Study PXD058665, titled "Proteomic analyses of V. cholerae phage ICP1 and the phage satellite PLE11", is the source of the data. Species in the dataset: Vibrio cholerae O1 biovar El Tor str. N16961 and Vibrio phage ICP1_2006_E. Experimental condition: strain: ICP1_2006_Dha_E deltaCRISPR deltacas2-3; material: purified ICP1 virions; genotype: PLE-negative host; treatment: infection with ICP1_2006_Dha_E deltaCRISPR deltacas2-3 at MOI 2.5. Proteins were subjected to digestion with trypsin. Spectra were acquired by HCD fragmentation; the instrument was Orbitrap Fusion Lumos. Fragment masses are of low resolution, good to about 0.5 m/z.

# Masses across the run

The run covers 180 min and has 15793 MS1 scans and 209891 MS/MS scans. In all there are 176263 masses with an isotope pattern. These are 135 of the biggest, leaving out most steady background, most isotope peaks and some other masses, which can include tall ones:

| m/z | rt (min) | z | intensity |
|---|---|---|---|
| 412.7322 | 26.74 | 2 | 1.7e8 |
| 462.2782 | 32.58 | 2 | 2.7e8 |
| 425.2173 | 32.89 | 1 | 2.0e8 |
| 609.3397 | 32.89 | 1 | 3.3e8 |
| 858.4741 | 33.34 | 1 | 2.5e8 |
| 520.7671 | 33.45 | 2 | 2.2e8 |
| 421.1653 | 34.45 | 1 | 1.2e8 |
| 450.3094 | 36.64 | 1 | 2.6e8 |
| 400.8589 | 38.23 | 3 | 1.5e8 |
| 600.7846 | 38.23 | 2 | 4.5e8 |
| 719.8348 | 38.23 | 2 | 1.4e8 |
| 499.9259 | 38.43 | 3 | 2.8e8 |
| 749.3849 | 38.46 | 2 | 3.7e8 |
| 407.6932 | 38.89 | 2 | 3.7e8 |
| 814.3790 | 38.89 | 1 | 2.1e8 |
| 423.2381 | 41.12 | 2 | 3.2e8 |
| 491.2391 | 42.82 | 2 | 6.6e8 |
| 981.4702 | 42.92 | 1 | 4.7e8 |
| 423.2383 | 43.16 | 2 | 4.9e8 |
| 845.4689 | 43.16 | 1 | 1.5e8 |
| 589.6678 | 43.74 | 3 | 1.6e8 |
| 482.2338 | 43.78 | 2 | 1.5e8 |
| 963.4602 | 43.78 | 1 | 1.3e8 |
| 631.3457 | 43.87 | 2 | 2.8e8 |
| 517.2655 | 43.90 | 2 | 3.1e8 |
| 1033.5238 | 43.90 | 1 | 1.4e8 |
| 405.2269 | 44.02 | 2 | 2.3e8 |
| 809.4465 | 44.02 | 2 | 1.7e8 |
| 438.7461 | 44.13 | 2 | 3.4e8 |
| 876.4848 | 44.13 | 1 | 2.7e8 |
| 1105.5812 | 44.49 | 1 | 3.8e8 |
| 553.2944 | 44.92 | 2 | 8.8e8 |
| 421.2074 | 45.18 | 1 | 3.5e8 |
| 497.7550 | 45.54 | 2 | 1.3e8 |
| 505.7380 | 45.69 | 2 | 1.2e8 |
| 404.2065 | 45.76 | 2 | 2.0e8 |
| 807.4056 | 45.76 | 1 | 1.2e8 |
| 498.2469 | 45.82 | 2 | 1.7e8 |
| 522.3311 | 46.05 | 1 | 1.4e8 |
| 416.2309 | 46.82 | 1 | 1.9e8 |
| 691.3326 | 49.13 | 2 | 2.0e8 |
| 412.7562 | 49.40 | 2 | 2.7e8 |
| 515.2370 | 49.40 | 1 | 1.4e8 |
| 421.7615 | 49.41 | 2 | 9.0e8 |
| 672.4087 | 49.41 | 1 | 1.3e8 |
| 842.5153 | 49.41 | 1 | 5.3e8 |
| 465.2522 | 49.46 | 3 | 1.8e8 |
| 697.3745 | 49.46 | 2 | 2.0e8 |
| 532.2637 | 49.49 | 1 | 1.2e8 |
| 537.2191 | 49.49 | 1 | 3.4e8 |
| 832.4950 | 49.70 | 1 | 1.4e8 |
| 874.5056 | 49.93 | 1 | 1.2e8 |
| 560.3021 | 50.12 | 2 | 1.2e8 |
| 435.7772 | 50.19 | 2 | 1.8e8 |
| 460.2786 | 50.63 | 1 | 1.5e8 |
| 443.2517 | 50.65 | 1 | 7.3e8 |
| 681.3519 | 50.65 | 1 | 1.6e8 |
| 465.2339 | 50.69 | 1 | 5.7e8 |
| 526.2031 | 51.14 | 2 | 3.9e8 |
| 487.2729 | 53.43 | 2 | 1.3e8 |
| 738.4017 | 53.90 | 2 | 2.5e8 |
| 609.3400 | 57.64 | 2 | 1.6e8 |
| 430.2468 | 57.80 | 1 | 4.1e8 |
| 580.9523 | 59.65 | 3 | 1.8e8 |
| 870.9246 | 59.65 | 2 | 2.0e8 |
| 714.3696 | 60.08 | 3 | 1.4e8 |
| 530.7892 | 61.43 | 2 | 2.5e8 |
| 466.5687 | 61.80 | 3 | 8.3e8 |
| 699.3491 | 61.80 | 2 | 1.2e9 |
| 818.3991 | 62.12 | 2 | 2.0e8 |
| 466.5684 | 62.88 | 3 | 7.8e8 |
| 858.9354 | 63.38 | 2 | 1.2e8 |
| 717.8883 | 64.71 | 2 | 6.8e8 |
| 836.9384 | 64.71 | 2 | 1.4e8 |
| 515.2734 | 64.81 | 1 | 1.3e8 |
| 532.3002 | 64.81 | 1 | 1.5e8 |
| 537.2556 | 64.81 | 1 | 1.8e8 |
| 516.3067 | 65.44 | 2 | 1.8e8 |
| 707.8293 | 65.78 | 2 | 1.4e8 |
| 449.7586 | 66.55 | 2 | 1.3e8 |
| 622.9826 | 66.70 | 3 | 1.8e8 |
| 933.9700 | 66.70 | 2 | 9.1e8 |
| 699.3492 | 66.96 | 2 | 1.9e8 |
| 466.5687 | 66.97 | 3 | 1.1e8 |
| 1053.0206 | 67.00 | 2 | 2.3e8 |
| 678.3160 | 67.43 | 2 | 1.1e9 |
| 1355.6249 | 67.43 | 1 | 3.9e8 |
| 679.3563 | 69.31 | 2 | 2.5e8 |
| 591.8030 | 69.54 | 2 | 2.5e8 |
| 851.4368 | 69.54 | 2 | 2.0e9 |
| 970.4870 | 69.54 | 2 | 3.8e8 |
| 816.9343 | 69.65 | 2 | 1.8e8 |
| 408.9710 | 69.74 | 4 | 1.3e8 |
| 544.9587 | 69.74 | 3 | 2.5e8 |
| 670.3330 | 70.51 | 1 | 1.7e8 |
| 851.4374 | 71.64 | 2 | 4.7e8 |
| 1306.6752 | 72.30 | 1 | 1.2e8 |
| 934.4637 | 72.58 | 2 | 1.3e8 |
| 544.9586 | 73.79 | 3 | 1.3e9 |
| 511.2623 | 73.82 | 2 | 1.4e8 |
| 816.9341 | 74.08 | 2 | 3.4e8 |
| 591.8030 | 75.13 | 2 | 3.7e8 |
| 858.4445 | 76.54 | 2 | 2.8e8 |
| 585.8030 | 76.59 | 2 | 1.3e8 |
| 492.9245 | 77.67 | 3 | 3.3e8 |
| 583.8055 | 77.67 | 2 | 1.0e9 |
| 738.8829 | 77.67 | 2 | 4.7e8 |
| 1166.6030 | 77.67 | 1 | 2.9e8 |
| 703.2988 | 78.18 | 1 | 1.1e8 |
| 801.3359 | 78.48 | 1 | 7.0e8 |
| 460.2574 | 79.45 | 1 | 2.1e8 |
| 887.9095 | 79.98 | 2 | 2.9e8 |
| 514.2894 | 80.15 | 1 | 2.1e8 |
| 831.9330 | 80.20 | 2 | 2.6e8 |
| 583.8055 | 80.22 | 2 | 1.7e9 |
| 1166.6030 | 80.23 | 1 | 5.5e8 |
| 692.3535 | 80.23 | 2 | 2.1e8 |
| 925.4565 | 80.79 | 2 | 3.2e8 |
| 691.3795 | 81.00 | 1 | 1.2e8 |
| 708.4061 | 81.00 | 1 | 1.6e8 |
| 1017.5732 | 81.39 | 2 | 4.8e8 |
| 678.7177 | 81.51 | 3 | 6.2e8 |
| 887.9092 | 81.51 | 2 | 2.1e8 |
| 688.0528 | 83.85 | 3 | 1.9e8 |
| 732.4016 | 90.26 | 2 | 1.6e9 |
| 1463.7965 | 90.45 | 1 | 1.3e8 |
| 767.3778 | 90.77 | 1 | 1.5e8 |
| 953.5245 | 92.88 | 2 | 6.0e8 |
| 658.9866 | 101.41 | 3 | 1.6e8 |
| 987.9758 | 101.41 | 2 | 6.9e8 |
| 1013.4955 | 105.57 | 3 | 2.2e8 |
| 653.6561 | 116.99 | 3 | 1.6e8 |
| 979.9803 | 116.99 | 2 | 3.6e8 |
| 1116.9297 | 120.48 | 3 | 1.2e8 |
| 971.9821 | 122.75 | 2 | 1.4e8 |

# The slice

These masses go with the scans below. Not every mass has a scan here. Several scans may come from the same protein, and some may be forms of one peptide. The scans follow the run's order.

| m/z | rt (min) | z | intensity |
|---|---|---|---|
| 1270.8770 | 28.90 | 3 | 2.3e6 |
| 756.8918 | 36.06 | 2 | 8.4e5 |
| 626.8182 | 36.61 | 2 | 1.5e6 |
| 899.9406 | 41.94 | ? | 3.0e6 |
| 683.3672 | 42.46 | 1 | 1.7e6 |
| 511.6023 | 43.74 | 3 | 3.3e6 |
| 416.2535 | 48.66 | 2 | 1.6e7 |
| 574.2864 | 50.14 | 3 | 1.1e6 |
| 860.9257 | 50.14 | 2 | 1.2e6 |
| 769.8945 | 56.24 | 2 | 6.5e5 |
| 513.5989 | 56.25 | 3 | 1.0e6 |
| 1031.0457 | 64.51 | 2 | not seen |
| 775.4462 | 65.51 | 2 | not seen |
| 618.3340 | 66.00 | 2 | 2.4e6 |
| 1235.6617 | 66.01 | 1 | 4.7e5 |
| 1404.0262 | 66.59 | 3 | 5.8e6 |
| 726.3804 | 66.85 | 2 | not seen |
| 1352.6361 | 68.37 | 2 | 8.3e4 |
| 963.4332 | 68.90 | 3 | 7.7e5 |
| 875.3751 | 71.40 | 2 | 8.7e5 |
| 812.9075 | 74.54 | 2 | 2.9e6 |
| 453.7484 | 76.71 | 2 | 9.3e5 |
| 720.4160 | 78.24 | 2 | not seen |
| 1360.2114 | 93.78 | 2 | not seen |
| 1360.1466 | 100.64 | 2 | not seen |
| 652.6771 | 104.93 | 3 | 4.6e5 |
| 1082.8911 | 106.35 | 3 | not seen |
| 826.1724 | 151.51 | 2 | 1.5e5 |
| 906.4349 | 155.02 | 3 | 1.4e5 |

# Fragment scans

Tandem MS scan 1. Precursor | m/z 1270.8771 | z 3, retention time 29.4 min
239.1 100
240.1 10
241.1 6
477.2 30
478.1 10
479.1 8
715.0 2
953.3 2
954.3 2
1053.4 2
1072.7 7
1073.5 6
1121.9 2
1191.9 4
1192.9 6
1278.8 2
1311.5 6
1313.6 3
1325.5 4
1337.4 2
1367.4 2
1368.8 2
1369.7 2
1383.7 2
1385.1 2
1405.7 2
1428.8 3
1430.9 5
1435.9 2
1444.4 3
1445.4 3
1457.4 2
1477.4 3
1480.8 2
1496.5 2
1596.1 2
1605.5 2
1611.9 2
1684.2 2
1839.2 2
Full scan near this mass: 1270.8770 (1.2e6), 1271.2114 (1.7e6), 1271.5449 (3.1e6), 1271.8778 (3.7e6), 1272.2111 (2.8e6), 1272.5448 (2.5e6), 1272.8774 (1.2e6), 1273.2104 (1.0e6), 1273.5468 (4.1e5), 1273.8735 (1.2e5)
Interpreted peaks: -
Shortlist: no peptide assigned

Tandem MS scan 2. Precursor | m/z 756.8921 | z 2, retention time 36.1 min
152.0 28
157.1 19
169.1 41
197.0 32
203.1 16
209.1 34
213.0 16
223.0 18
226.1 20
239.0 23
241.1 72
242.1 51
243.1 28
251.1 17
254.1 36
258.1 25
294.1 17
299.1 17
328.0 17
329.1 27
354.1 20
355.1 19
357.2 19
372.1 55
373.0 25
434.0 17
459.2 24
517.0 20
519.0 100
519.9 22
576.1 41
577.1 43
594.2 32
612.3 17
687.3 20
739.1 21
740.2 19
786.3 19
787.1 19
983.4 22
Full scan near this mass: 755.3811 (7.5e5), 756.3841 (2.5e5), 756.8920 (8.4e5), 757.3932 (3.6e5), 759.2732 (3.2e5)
Interpreted peaks: 258.1 = a3 or y2-NH3 | 354.1 = y3-H2O | 372.1 = y3 | 459.2 = y4 | 687.3 = y6 | 786.3 = y7
Shortlist:
- LGDSSAPVVNNSPQK (90%)
From: Uncharacterized protein ORF68 (ORF68, F1D190, Vibrio phage ICP1)

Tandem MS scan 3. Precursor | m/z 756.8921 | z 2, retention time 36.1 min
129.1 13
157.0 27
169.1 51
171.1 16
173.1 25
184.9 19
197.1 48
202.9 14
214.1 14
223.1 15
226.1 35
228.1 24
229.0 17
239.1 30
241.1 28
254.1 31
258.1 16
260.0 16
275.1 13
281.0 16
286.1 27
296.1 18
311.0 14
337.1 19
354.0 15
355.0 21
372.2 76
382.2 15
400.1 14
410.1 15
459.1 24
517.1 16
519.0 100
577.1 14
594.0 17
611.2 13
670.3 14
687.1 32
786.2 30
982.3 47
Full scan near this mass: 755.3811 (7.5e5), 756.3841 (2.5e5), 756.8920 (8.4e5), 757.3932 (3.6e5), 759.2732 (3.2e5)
The same precursor as scan 2 and at about the same time. Recurring here: scan 2's y3, y4, y6 and y7.
Interpreted peaks: 129.1 = y1-H2O | 171.1 = b2 | 258.1 = a3 or y2-NH3 | 275.1 = y2 | 286.1 = b3 | 354.0 = y3-H2O | 355.0 = b4-H2O or y3-NH3 | 372.2 = y3 | 459.1 = y4 | 687.1 = y6 | 786.2 = y7 | 982.3 = y9
Shortlist:
- LGDSSAPVVNNSPQK (99%)
From: Uncharacterized protein ORF68 (ORF68, F1D190, Vibrio phage ICP1)

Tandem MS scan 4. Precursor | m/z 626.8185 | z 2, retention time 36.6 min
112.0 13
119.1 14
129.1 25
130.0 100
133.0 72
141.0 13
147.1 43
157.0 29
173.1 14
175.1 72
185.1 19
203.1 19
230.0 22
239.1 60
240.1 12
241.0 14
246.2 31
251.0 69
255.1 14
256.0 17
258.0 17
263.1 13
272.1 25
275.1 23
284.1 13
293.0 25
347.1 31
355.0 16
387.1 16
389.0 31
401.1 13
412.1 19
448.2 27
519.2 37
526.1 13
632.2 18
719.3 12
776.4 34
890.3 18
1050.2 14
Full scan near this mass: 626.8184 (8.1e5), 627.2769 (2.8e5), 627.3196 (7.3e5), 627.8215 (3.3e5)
Interpreted peaks: 129.1 = y1-H2O | 130.0 = y1-NH3 | 147.1 = y1 | 175.1 = a2 | 185.1 = b2-H2O | 203.1 = b2 | 246.2 = y2 | 347.1 = y3 | 389.0 = y8++ | 448.2 = y4 | 519.2 = y5 | 632.2 = y6 | 719.3 = y7 | 776.4 = y8 | 890.3 = y9
Shortlist:
- TTC(+57.02)NGSLATTVK (99%)
From: Leucine aminopeptidase-related protein (VC_A0812, Q9KLD4, Vibrio cholerae)

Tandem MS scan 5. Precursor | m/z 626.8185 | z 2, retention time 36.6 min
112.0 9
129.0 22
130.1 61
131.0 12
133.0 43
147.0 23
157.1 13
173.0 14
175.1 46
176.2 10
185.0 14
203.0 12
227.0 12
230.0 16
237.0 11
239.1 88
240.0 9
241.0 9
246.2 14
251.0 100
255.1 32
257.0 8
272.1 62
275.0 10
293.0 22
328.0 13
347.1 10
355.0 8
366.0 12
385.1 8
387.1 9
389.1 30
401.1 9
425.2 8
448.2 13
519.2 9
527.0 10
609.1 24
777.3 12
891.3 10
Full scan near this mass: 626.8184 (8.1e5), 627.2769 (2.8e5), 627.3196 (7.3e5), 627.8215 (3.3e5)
The same precursor as scan 4 and at about the same time. Shared peaks include scan 4's b2, y1, y2, y3, y4, y5 and y8++.
Interpreted peaks: 129.0 = y1-H2O | 130.1 = y1-NH3 | 147.0 = y1 | 175.1 = a2 | 185.0 = b2-H2O | 203.0 = b2 | 246.2 = y2 | 347.1 = y3 | 389.1 = y8++ | 448.2 = y4 | 519.2 = y5
Shortlist:
- TTC(+57.02)NGSLATTVK (99%)
From: Leucine aminopeptidase-related protein (VC_A0812, Q9KLD4, Vibrio cholerae)

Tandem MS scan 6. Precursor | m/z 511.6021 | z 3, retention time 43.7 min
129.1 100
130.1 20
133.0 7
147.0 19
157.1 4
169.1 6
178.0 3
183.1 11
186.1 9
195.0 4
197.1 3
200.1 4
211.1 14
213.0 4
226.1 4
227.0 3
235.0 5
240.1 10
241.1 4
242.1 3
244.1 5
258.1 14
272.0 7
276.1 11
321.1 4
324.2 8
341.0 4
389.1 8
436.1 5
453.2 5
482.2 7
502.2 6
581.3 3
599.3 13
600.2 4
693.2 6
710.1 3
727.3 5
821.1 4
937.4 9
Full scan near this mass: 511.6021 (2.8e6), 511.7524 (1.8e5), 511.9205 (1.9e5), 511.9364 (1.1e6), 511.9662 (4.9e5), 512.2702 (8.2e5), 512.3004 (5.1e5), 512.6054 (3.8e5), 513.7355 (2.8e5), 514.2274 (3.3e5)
Interpreted peaks: 129.1 = y1-H2O | 147.0 = y1 | 186.1 = b3++ | 195.0 = y3++ | 242.1 = b2 | 258.1 = y2-H2O | 276.1 = y2 | 389.1 = y3 | 502.2 = y4 | 581.3 = y5-H2O | 599.3 = y5 | 600.2 = y5 isotope | 727.3 = y6
Shortlist:
- LKEC(+57.02)C(+57.02)DKPLLEK (99%)
From: Albumin (ALB, P02769, Bos taurus), a common contaminant

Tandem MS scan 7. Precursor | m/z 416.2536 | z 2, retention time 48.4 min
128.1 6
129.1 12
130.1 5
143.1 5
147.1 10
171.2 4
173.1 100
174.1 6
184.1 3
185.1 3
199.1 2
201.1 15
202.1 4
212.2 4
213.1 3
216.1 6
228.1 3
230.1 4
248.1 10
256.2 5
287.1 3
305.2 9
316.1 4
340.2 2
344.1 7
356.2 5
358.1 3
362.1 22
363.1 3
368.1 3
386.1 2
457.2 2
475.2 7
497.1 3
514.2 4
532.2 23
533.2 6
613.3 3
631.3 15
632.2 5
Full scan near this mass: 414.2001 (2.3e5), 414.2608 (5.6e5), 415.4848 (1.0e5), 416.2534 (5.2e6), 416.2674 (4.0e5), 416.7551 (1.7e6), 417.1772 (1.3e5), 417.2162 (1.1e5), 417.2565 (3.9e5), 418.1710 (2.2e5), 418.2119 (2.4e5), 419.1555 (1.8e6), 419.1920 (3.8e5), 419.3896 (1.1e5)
Interpreted peaks: 129.1 = y1-H2O | 147.1 = y1 | 173.1 = a2 | 201.1 = b2 | 230.1 = y2-H2O | 248.1 = y2 | 287.1 = y3-H2O | 305.2 = y3 | 344.1 = y4-H2O | 362.1 = y4 | 363.1 = y4 isotope | 457.2 = y5-H2O | 475.2 = y5 | 514.2 = y6-H2O | 532.2 = y6 | 533.2 = y6 isotope | 613.3 = y7-H2O | 631.3 = y7 | 632.2 = y7 isotope
Shortlist:
- SLVGLGGTK (99%)
From: Keratin, type II cytoskeletal 2 epidermal (KRT2, P35908, Homo sapiens) (or a close relative), a common contaminant

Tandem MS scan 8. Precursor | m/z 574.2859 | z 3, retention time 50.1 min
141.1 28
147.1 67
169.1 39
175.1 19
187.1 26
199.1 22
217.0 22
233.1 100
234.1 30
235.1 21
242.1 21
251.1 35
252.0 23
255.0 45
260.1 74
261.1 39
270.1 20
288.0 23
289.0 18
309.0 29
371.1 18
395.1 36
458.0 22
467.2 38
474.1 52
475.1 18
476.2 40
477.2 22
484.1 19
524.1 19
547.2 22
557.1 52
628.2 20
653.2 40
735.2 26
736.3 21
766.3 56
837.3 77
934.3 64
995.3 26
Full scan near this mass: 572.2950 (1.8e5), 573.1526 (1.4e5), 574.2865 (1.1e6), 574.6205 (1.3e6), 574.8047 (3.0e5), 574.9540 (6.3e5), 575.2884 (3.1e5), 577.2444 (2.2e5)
Interpreted peaks: 147.1 = y1 | 233.1 = a2 | 242.1 = y2-H2O | 260.1 = y2 | 371.1 = y3-H2O | 476.2 = y4 or b4 | 547.2 = y5 | 735.2 = y7
Shortlist:
- LFTNNHC(+57.02)VSTASELK (90%)
From: Leucine aminopeptidase-related protein (VC_A0812, Q9KLD4, Vibrio cholerae)

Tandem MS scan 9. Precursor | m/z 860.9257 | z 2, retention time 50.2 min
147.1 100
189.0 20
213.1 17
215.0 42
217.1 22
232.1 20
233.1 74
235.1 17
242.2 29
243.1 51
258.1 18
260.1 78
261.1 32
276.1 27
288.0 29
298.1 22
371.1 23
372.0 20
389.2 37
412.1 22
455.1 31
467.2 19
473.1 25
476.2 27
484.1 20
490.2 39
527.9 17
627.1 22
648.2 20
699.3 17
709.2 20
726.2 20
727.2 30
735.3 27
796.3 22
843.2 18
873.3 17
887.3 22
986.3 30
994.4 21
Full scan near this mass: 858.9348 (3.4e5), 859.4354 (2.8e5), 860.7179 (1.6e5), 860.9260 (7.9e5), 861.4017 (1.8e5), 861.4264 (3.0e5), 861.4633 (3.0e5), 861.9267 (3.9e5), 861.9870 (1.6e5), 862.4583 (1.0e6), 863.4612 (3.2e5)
Same neutral mass as scan 8, at another charge and at about the same time. Recurring here: scan 8's y1, y2 and y7.
Interpreted peaks: 147.1 = y1 | 233.1 = a2 | 242.2 = y2-H2O | 243.1 = b2-H2O | 260.1 = y2 | 371.1 = y3-H2O | 389.2 = y3 | 476.2 = b4 or y4 | 648.2 = y6 | 699.3 = a6 | 709.2 = b6-H2O | 727.2 = b6 | 735.3 = y7 | 887.3 = b7 | 986.3 = b8 | 994.4 = y9
Shortlist:
- LFTNNHC(+57.02)VSTASELK (99%)
From: Leucine aminopeptidase-related protein (VC_A0812, Q9KLD4, Vibrio cholerae)

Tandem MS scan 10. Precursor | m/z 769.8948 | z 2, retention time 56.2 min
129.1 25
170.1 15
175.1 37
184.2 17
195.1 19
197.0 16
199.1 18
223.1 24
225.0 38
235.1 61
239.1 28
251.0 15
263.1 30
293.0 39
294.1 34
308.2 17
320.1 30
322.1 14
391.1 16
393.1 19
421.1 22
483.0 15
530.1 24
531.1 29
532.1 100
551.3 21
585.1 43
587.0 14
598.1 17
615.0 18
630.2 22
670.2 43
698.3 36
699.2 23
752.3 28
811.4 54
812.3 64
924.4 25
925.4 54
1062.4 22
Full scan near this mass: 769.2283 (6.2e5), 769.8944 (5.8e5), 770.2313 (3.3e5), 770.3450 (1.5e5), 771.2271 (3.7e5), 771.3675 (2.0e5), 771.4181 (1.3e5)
Interpreted peaks: 175.1 = y1 | 235.1 = a2 | 263.1 = b2 | 320.1 = b3 | 391.1 = y3 or b4 | 421.1 = b8++ | 585.1 = y5 | 598.1 = b6-NH3 | 698.3 = y6 | 811.4 = y7 | 924.4 = y8
Shortlist:
- DFGASHIIIGHSER (99%)
From: Triosephosphate isomerase (tpiA, Q9KNR1, Vibrio cholerae)

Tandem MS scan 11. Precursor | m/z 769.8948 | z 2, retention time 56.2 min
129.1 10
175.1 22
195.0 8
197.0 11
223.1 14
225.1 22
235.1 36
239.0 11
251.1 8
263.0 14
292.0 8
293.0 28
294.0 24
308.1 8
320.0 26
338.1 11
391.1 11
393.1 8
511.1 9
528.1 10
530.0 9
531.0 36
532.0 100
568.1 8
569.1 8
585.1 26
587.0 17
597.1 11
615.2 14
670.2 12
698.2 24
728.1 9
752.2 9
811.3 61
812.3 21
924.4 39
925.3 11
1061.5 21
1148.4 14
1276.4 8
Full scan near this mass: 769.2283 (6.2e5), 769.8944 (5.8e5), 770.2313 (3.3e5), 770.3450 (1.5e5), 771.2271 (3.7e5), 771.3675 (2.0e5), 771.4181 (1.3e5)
The same precursor as scan 10 and at about the same time. Recurring here: that scan's b2, b3, y1, y5, y6, y7 and y8.
Interpreted peaks: 175.1 = y1 | 235.1 = a2 | 263.0 = b2 | 292.0 = a3 | 320.0 = b3 | 391.1 = b4 or y3 | 511.1 = y4-NH3 | 528.1 = y4 | 531.0 = y9++ | 568.1 = y5-NH3 | 585.1 = y5 | 597.1 = b6-H2O | 615.2 = b6 | 698.2 = y6 | 728.1 = b7 | 811.3 = y7 | 812.3 = y7 isotope | 924.4 = y8 | 925.3 = y8 isotope | 1061.5 = y9 | 1148.4 = y10 or b11
Shortlist:
- DFGASHIIIGHSER (99%)
From: Triosephosphate isomerase (tpiA, Q9KNR1, Vibrio cholerae)

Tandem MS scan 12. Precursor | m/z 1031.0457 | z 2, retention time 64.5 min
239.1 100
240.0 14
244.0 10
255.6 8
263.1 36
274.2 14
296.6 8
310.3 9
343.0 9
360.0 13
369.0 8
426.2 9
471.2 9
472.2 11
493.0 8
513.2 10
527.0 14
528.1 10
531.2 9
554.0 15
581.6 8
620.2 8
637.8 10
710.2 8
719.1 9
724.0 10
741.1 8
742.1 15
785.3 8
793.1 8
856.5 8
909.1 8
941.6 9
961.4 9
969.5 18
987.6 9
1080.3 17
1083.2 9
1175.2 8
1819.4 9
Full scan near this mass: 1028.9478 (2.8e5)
Interpreted peaks: -
Shortlist: not identified

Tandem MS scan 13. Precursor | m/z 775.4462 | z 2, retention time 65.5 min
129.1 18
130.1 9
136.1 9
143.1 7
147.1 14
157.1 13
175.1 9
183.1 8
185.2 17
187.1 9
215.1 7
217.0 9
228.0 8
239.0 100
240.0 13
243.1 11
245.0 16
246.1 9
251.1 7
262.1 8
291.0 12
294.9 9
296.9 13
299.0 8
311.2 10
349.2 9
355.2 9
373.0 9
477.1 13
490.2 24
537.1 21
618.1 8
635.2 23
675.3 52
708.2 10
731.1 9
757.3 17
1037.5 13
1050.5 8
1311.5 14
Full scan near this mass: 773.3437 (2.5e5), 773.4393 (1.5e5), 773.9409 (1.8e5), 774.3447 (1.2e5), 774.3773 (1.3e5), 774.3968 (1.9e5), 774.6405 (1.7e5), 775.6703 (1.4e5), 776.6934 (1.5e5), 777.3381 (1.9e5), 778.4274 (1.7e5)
Interpreted peaks: 147.1 = y1 | 157.1 = a2 | 185.2 = b2 | 228.0 = y2-H2O | 246.1 = y2 | 299.0 = b4 | 490.2 = y4 | 618.1 = y5 | 1037.5 = y9
Shortlist:
- IAGGTIASFNKPFVK (99%)
From: Uncharacterized protein (TUST1-10_00445, A0ACD6B8J5, Vibrio phage ICP1_2004_A)

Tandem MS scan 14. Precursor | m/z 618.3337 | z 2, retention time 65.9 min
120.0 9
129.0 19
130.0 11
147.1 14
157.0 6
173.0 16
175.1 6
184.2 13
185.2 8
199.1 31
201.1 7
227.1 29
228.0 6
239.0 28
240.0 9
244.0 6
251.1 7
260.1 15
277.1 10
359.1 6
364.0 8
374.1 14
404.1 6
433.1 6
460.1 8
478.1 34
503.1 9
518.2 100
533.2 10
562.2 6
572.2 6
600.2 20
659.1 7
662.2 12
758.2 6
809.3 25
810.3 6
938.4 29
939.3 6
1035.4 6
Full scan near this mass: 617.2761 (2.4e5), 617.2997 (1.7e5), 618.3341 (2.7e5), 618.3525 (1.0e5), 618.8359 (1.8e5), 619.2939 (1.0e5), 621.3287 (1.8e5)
Interpreted peaks: 120.0 = Imm-F | 129.0 = y1-H2O | 147.1 = y1 | 173.0 = a2 | 201.1 = b2 | 260.1 = y2 | 359.1 = y3 | 518.2 = y9++ | 533.2 = y5 | 562.2 = y10++ | 662.2 = y6 | 809.3 = y7 | 810.3 = y7 isotope | 938.4 = y8 | 939.3 = y8 isotope | 1035.4 = y9
Shortlist:
- LSPEFESSVLK (99%)
From: Uncharacterized protein ORF68 (ORF68, F1D190, Vibrio phage ICP1)

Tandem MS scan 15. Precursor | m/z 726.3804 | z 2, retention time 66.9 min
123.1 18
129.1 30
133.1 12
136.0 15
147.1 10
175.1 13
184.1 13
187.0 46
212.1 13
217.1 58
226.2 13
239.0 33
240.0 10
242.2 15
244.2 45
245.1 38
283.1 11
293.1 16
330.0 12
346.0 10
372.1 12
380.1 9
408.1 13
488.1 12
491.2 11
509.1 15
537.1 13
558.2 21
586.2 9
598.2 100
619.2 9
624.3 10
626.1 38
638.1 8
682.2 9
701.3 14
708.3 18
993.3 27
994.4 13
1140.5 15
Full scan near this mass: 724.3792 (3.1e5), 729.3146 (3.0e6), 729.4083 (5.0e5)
Interpreted peaks: 129.1 = y1-H2O | 136.0 = Imm-Y | 147.1 = y1 | 187.0 = a2 | 226.2 = y2-H2O | 244.2 = y2 | 372.1 = y3 | 619.2 = y10++ | 701.3 = y6 | 993.3 = y8 | 994.4 = y8 isotope | 1140.5 = y9
Shortlist:
- DVPFYESELKPK (99%)
From: Uncharacterized protein ORF68 (ORF68, F1D190, Vibrio phage ICP1)

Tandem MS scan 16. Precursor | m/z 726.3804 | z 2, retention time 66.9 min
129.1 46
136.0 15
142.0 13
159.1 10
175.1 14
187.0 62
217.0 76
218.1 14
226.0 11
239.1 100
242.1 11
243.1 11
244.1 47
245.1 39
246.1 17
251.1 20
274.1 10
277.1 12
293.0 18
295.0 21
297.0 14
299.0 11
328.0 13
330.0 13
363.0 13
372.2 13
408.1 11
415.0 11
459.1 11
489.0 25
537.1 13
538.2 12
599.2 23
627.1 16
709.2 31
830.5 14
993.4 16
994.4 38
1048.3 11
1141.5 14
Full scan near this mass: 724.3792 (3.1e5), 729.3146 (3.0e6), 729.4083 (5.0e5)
Same precursor as scan 15 and at about the same time. The peaks in common include scan 15's y2, y3 and y8.
Interpreted peaks: 129.1 = y1-H2O | 136.0 = Imm-Y | 187.0 = a2 | 226.0 = y2-H2O | 244.1 = y2 | 372.2 = y3 | 459.1 = b4 | 830.5 = y7 | 993.4 = y8
Shortlist:
- DVPFYESELKPK (90%)
From: Uncharacterized protein ORF68 (ORF68, F1D190, Vibrio phage ICP1)

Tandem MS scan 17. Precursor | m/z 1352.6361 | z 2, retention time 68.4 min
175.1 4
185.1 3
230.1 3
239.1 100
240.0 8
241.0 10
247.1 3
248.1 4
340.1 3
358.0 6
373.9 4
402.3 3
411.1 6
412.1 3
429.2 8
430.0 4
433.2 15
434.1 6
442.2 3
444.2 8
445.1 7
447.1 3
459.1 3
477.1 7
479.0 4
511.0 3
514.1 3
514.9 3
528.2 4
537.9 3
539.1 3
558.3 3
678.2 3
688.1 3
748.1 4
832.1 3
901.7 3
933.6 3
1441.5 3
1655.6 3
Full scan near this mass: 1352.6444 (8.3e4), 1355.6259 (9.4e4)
Interpreted peaks: -
Shortlist: no reliable match

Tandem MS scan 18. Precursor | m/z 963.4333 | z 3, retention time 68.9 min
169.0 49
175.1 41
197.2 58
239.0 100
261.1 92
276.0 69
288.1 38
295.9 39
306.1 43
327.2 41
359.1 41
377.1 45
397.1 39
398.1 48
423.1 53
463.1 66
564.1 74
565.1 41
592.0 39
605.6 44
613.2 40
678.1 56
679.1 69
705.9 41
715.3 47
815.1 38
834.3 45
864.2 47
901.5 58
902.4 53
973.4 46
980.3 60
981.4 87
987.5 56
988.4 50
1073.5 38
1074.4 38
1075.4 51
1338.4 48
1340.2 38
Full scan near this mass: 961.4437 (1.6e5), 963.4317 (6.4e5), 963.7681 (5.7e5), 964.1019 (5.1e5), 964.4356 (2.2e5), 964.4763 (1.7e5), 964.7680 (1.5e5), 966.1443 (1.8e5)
Interpreted peaks: 261.1 = y2 | 295.9 = b3 | 397.1 = b4 | 463.1 = y4 | 564.1 = y5 | 613.2 = b6 | 678.1 = y6 | 980.3 = b9 | 987.5 = y9 | 1074.4 = y10 | 1338.4 = b12-H2O
Shortlist:
- GTHTDTGYFC(+57.02)DTIGGSSGSPVLNTSDNK (90%)
From: Leucine aminopeptidase-related protein (VC_A0812, Q9KLD4, Vibrio cholerae)

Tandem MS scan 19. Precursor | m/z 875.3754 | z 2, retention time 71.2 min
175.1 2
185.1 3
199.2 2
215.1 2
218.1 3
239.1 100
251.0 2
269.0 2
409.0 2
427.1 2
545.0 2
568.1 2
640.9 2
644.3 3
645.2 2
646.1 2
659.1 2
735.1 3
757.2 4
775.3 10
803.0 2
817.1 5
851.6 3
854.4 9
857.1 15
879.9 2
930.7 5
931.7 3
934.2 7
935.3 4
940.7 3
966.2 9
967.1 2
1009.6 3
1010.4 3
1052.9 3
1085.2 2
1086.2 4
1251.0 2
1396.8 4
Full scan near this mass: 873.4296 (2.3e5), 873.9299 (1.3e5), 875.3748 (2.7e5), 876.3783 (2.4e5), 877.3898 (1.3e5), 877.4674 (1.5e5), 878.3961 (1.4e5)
Interpreted peaks: -
Shortlist: unassigned

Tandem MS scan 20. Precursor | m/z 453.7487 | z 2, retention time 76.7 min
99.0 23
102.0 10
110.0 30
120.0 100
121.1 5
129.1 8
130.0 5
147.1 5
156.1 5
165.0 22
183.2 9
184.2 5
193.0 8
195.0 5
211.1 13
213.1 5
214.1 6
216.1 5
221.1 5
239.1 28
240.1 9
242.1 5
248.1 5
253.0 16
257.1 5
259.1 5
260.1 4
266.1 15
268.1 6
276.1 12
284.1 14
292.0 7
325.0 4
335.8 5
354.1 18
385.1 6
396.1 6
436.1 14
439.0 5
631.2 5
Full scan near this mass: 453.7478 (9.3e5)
Interpreted peaks: -
Shortlist: no confident match

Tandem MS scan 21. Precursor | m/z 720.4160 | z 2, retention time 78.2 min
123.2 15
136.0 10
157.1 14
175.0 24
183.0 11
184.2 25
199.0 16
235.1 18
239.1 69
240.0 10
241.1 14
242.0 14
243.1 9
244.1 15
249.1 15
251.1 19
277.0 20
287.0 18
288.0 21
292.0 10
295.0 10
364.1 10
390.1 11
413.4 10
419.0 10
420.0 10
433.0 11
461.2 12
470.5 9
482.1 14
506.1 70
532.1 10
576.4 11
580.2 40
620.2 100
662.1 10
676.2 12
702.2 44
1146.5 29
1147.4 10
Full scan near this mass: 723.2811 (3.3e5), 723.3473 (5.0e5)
Interpreted peaks: 136.0 = Imm-Y | 157.1 = y1-H2O | 175.0 = y1 | 277.0 = b2-NH3 | 288.0 = y2 | 482.1 = y4-H2O | 1146.5 = y10 | 1147.4 = y10 isotope
Shortlist:
- RHPEYAVSVLLR (75%)
From: Albumin (ALB, P02769, Bos taurus), a common contaminant, if the peptide is right

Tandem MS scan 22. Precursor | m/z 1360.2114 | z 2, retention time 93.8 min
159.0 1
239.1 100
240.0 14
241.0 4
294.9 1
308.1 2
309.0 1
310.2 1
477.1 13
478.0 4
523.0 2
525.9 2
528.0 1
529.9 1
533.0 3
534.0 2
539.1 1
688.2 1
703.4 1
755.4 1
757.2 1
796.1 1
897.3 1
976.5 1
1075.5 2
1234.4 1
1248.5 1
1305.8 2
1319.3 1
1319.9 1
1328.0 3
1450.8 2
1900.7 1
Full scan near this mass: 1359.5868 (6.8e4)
Interpreted peaks: -
Shortlist: no peptide assigned

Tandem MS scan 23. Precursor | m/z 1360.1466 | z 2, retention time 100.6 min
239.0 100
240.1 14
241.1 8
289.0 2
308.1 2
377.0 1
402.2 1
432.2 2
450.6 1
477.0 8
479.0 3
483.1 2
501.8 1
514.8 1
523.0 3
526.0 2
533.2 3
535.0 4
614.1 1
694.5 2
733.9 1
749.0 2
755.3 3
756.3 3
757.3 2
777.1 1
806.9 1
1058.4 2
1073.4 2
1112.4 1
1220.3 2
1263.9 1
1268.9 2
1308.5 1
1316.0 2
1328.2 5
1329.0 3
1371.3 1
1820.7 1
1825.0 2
Interpreted peaks: -
Shortlist: no reliable match

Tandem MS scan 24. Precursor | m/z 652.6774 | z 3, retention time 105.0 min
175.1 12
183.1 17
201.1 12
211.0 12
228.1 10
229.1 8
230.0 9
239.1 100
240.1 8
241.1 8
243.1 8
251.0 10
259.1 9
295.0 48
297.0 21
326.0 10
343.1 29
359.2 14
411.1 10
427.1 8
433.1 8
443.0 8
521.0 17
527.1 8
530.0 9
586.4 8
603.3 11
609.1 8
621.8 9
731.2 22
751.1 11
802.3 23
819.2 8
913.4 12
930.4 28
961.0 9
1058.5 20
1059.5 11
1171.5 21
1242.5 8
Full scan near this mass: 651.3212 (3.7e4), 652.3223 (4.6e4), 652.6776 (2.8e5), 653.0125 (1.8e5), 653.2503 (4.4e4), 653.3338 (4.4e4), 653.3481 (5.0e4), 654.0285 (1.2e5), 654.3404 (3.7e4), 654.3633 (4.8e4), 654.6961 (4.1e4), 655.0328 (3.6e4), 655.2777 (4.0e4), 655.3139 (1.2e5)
Interpreted peaks: 175.1 = y1 | 211.0 = b2-NH3 | 228.1 = b2 | 326.0 = b3-NH3 | 343.1 = b3 | 359.2 = y3 | 530.0 = y9++ | 586.4 = y10++ | 603.3 = y5 | 621.8 = y11++ | 731.2 = y6 | 751.1 = y13++ | 802.3 = y7 | 930.4 = y8 | 1058.5 = y9 | 1059.5 = y9 isotope | 1171.5 = y10 | 1242.5 = y11
Shortlist:
- LNDLEEALQQAKEDLAR (99%)
From: Keratin, type II cytoskeletal 2 epidermal (KRT2, P35908, Homo sapiens) (or a close relative), a common contaminant

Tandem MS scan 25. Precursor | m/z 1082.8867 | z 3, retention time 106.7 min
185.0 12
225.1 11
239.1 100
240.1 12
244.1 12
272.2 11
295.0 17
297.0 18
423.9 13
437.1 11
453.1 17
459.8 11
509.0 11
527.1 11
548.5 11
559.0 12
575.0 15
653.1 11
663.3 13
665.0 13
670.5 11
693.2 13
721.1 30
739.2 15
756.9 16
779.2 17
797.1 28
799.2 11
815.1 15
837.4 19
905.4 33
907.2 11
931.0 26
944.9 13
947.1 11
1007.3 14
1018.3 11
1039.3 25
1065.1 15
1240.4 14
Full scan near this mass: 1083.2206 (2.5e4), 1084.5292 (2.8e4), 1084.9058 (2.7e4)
Interpreted peaks: 185.0 = b2 | 239.1 = b5++ | 244.1 = y2 or a3 | 272.2 = b3 | 663.3 = y7-NH3 | 905.4 = y9 | 1018.3 = y10
Shortlist:
- IASFGYLGLDNTEPVFGNGIYIPQHGAGNPK (60%)
From: Leucine aminopeptidase-related protein (VC_A0812, Q9KLD4, Vibrio cholerae), if the peptide is right

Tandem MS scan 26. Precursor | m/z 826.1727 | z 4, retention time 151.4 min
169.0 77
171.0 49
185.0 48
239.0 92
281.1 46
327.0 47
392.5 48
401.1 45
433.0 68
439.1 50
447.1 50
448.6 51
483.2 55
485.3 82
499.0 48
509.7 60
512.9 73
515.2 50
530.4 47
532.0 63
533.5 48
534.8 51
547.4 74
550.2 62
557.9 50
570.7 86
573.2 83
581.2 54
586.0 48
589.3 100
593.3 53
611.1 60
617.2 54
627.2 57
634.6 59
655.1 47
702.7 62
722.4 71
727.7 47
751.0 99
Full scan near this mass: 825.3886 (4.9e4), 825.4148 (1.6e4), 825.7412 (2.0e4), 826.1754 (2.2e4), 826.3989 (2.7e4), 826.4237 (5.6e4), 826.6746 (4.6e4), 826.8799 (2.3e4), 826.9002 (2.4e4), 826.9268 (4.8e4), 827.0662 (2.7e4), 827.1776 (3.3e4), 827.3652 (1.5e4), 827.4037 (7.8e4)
Interpreted peaks: -
Shortlist: unassigned

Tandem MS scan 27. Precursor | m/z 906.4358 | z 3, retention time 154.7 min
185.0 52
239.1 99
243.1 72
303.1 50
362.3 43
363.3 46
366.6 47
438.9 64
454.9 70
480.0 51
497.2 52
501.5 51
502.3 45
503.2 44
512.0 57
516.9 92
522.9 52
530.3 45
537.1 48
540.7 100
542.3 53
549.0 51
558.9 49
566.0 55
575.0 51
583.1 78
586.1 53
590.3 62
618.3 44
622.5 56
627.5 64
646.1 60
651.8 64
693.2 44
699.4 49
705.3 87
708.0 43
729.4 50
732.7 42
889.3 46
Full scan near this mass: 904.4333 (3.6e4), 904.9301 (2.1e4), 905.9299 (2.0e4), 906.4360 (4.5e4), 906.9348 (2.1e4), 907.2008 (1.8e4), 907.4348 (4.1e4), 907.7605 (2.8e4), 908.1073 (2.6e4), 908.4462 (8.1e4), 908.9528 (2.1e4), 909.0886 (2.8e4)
Interpreted peaks: -
Shortlist: no confident match

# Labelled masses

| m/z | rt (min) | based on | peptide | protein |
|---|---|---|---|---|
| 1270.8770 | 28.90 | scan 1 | unknown | - |
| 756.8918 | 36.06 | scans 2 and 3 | LGDSSAPVVNNSPQK | ORF68 |
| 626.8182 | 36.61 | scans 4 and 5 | TTC(+57.02)NGSLATTVK | Leucine aminopeptidase-related protein (Q9KLD4) |
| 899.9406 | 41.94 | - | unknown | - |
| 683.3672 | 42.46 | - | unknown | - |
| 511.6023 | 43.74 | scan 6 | LKEC(+57.02)C(+57.02)DKPLLEK | ALB of Bos taurus, a contaminant |
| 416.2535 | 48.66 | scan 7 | SLVGLGGTK | KRT2 of Homo sapiens (or a close relative), a contaminant |
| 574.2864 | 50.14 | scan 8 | LFTNNHC(+57.02)VSTASELK | Leucine aminopeptidase-related protein (Q9KLD4) |
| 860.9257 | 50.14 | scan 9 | LFTNNHC(+57.02)VSTASELK | Leucine aminopeptidase-related protein (Q9KLD4) |
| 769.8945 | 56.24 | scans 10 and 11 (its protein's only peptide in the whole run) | DFGASHIIIGHSER | tpiA (rests on one peptide) |
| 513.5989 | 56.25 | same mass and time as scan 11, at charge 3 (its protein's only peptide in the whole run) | DFGASHIIIGHSER | tpiA (rests on one peptide) |
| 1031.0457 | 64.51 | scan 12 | unknown | - |
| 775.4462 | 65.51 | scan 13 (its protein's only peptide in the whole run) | IAGGTIASFNKPFVK | Uncharacterized protein (A0ACD6B8J5) (rests on one peptide) |
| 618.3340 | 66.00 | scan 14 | LSPEFESSVLK | ORF68 |
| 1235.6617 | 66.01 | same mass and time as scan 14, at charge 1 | LSPEFESSVLK | ORF68 |
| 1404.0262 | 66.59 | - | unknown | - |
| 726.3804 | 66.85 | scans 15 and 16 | DVPFYESELKPK | ORF68 |
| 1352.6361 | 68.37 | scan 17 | unknown | - |
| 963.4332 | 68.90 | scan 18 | GTHTDTGYFC(+57.02)DTIGGSSGSPVLNTSDNK | Leucine aminopeptidase-related protein (Q9KLD4) |
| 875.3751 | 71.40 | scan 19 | unknown | - |
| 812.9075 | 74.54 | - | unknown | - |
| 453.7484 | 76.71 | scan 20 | unknown | - |
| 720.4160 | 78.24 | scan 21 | RHPEYAVSVLLR (uncertain) | ALB of Bos taurus, a contaminant, if the peptide is right |
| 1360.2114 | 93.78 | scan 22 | unknown | - |
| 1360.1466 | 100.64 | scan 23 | unknown | - |
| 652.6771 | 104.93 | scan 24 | LNDLEEALQQAKEDLAR | KRT2 of Homo sapiens (or a close relative), a contaminant |
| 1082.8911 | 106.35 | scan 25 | IASFGYLGLDNTEPVFGNGIYIPQHGAGNPK (uncertain) | Leucine aminopeptidase-related protein (Q9KLD4), if the peptide is right |
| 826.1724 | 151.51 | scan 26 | unknown | - |
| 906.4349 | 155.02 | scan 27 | unknown | - |

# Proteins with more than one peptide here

- Scans 2, 3, 14, 15 and 16: 3 peptides of Uncharacterized protein ORF68 (ORF68, F1D190, Vibrio phage ICP1). These scans cover residues 272-283, 316-326 and 335-349 of its 388 residues.
- Scans 4, 5, 8, 9 and 18: 3 peptides of Leucine aminopeptidase-related protein (VC_A0812, Q9KLD4, Vibrio cholerae). These scans cover residues 186-200, 211-222 and 303-330 of its 476 residues. Scan 25 may belong here too.
- Scans 7 and 24: 2 peptides of Keratin, type II cytoskeletal 2 epidermal (KRT2, P35908, Homo sapiens), a common contaminant. These scans cover residues 62-70 and 442-458 of its 639 residues.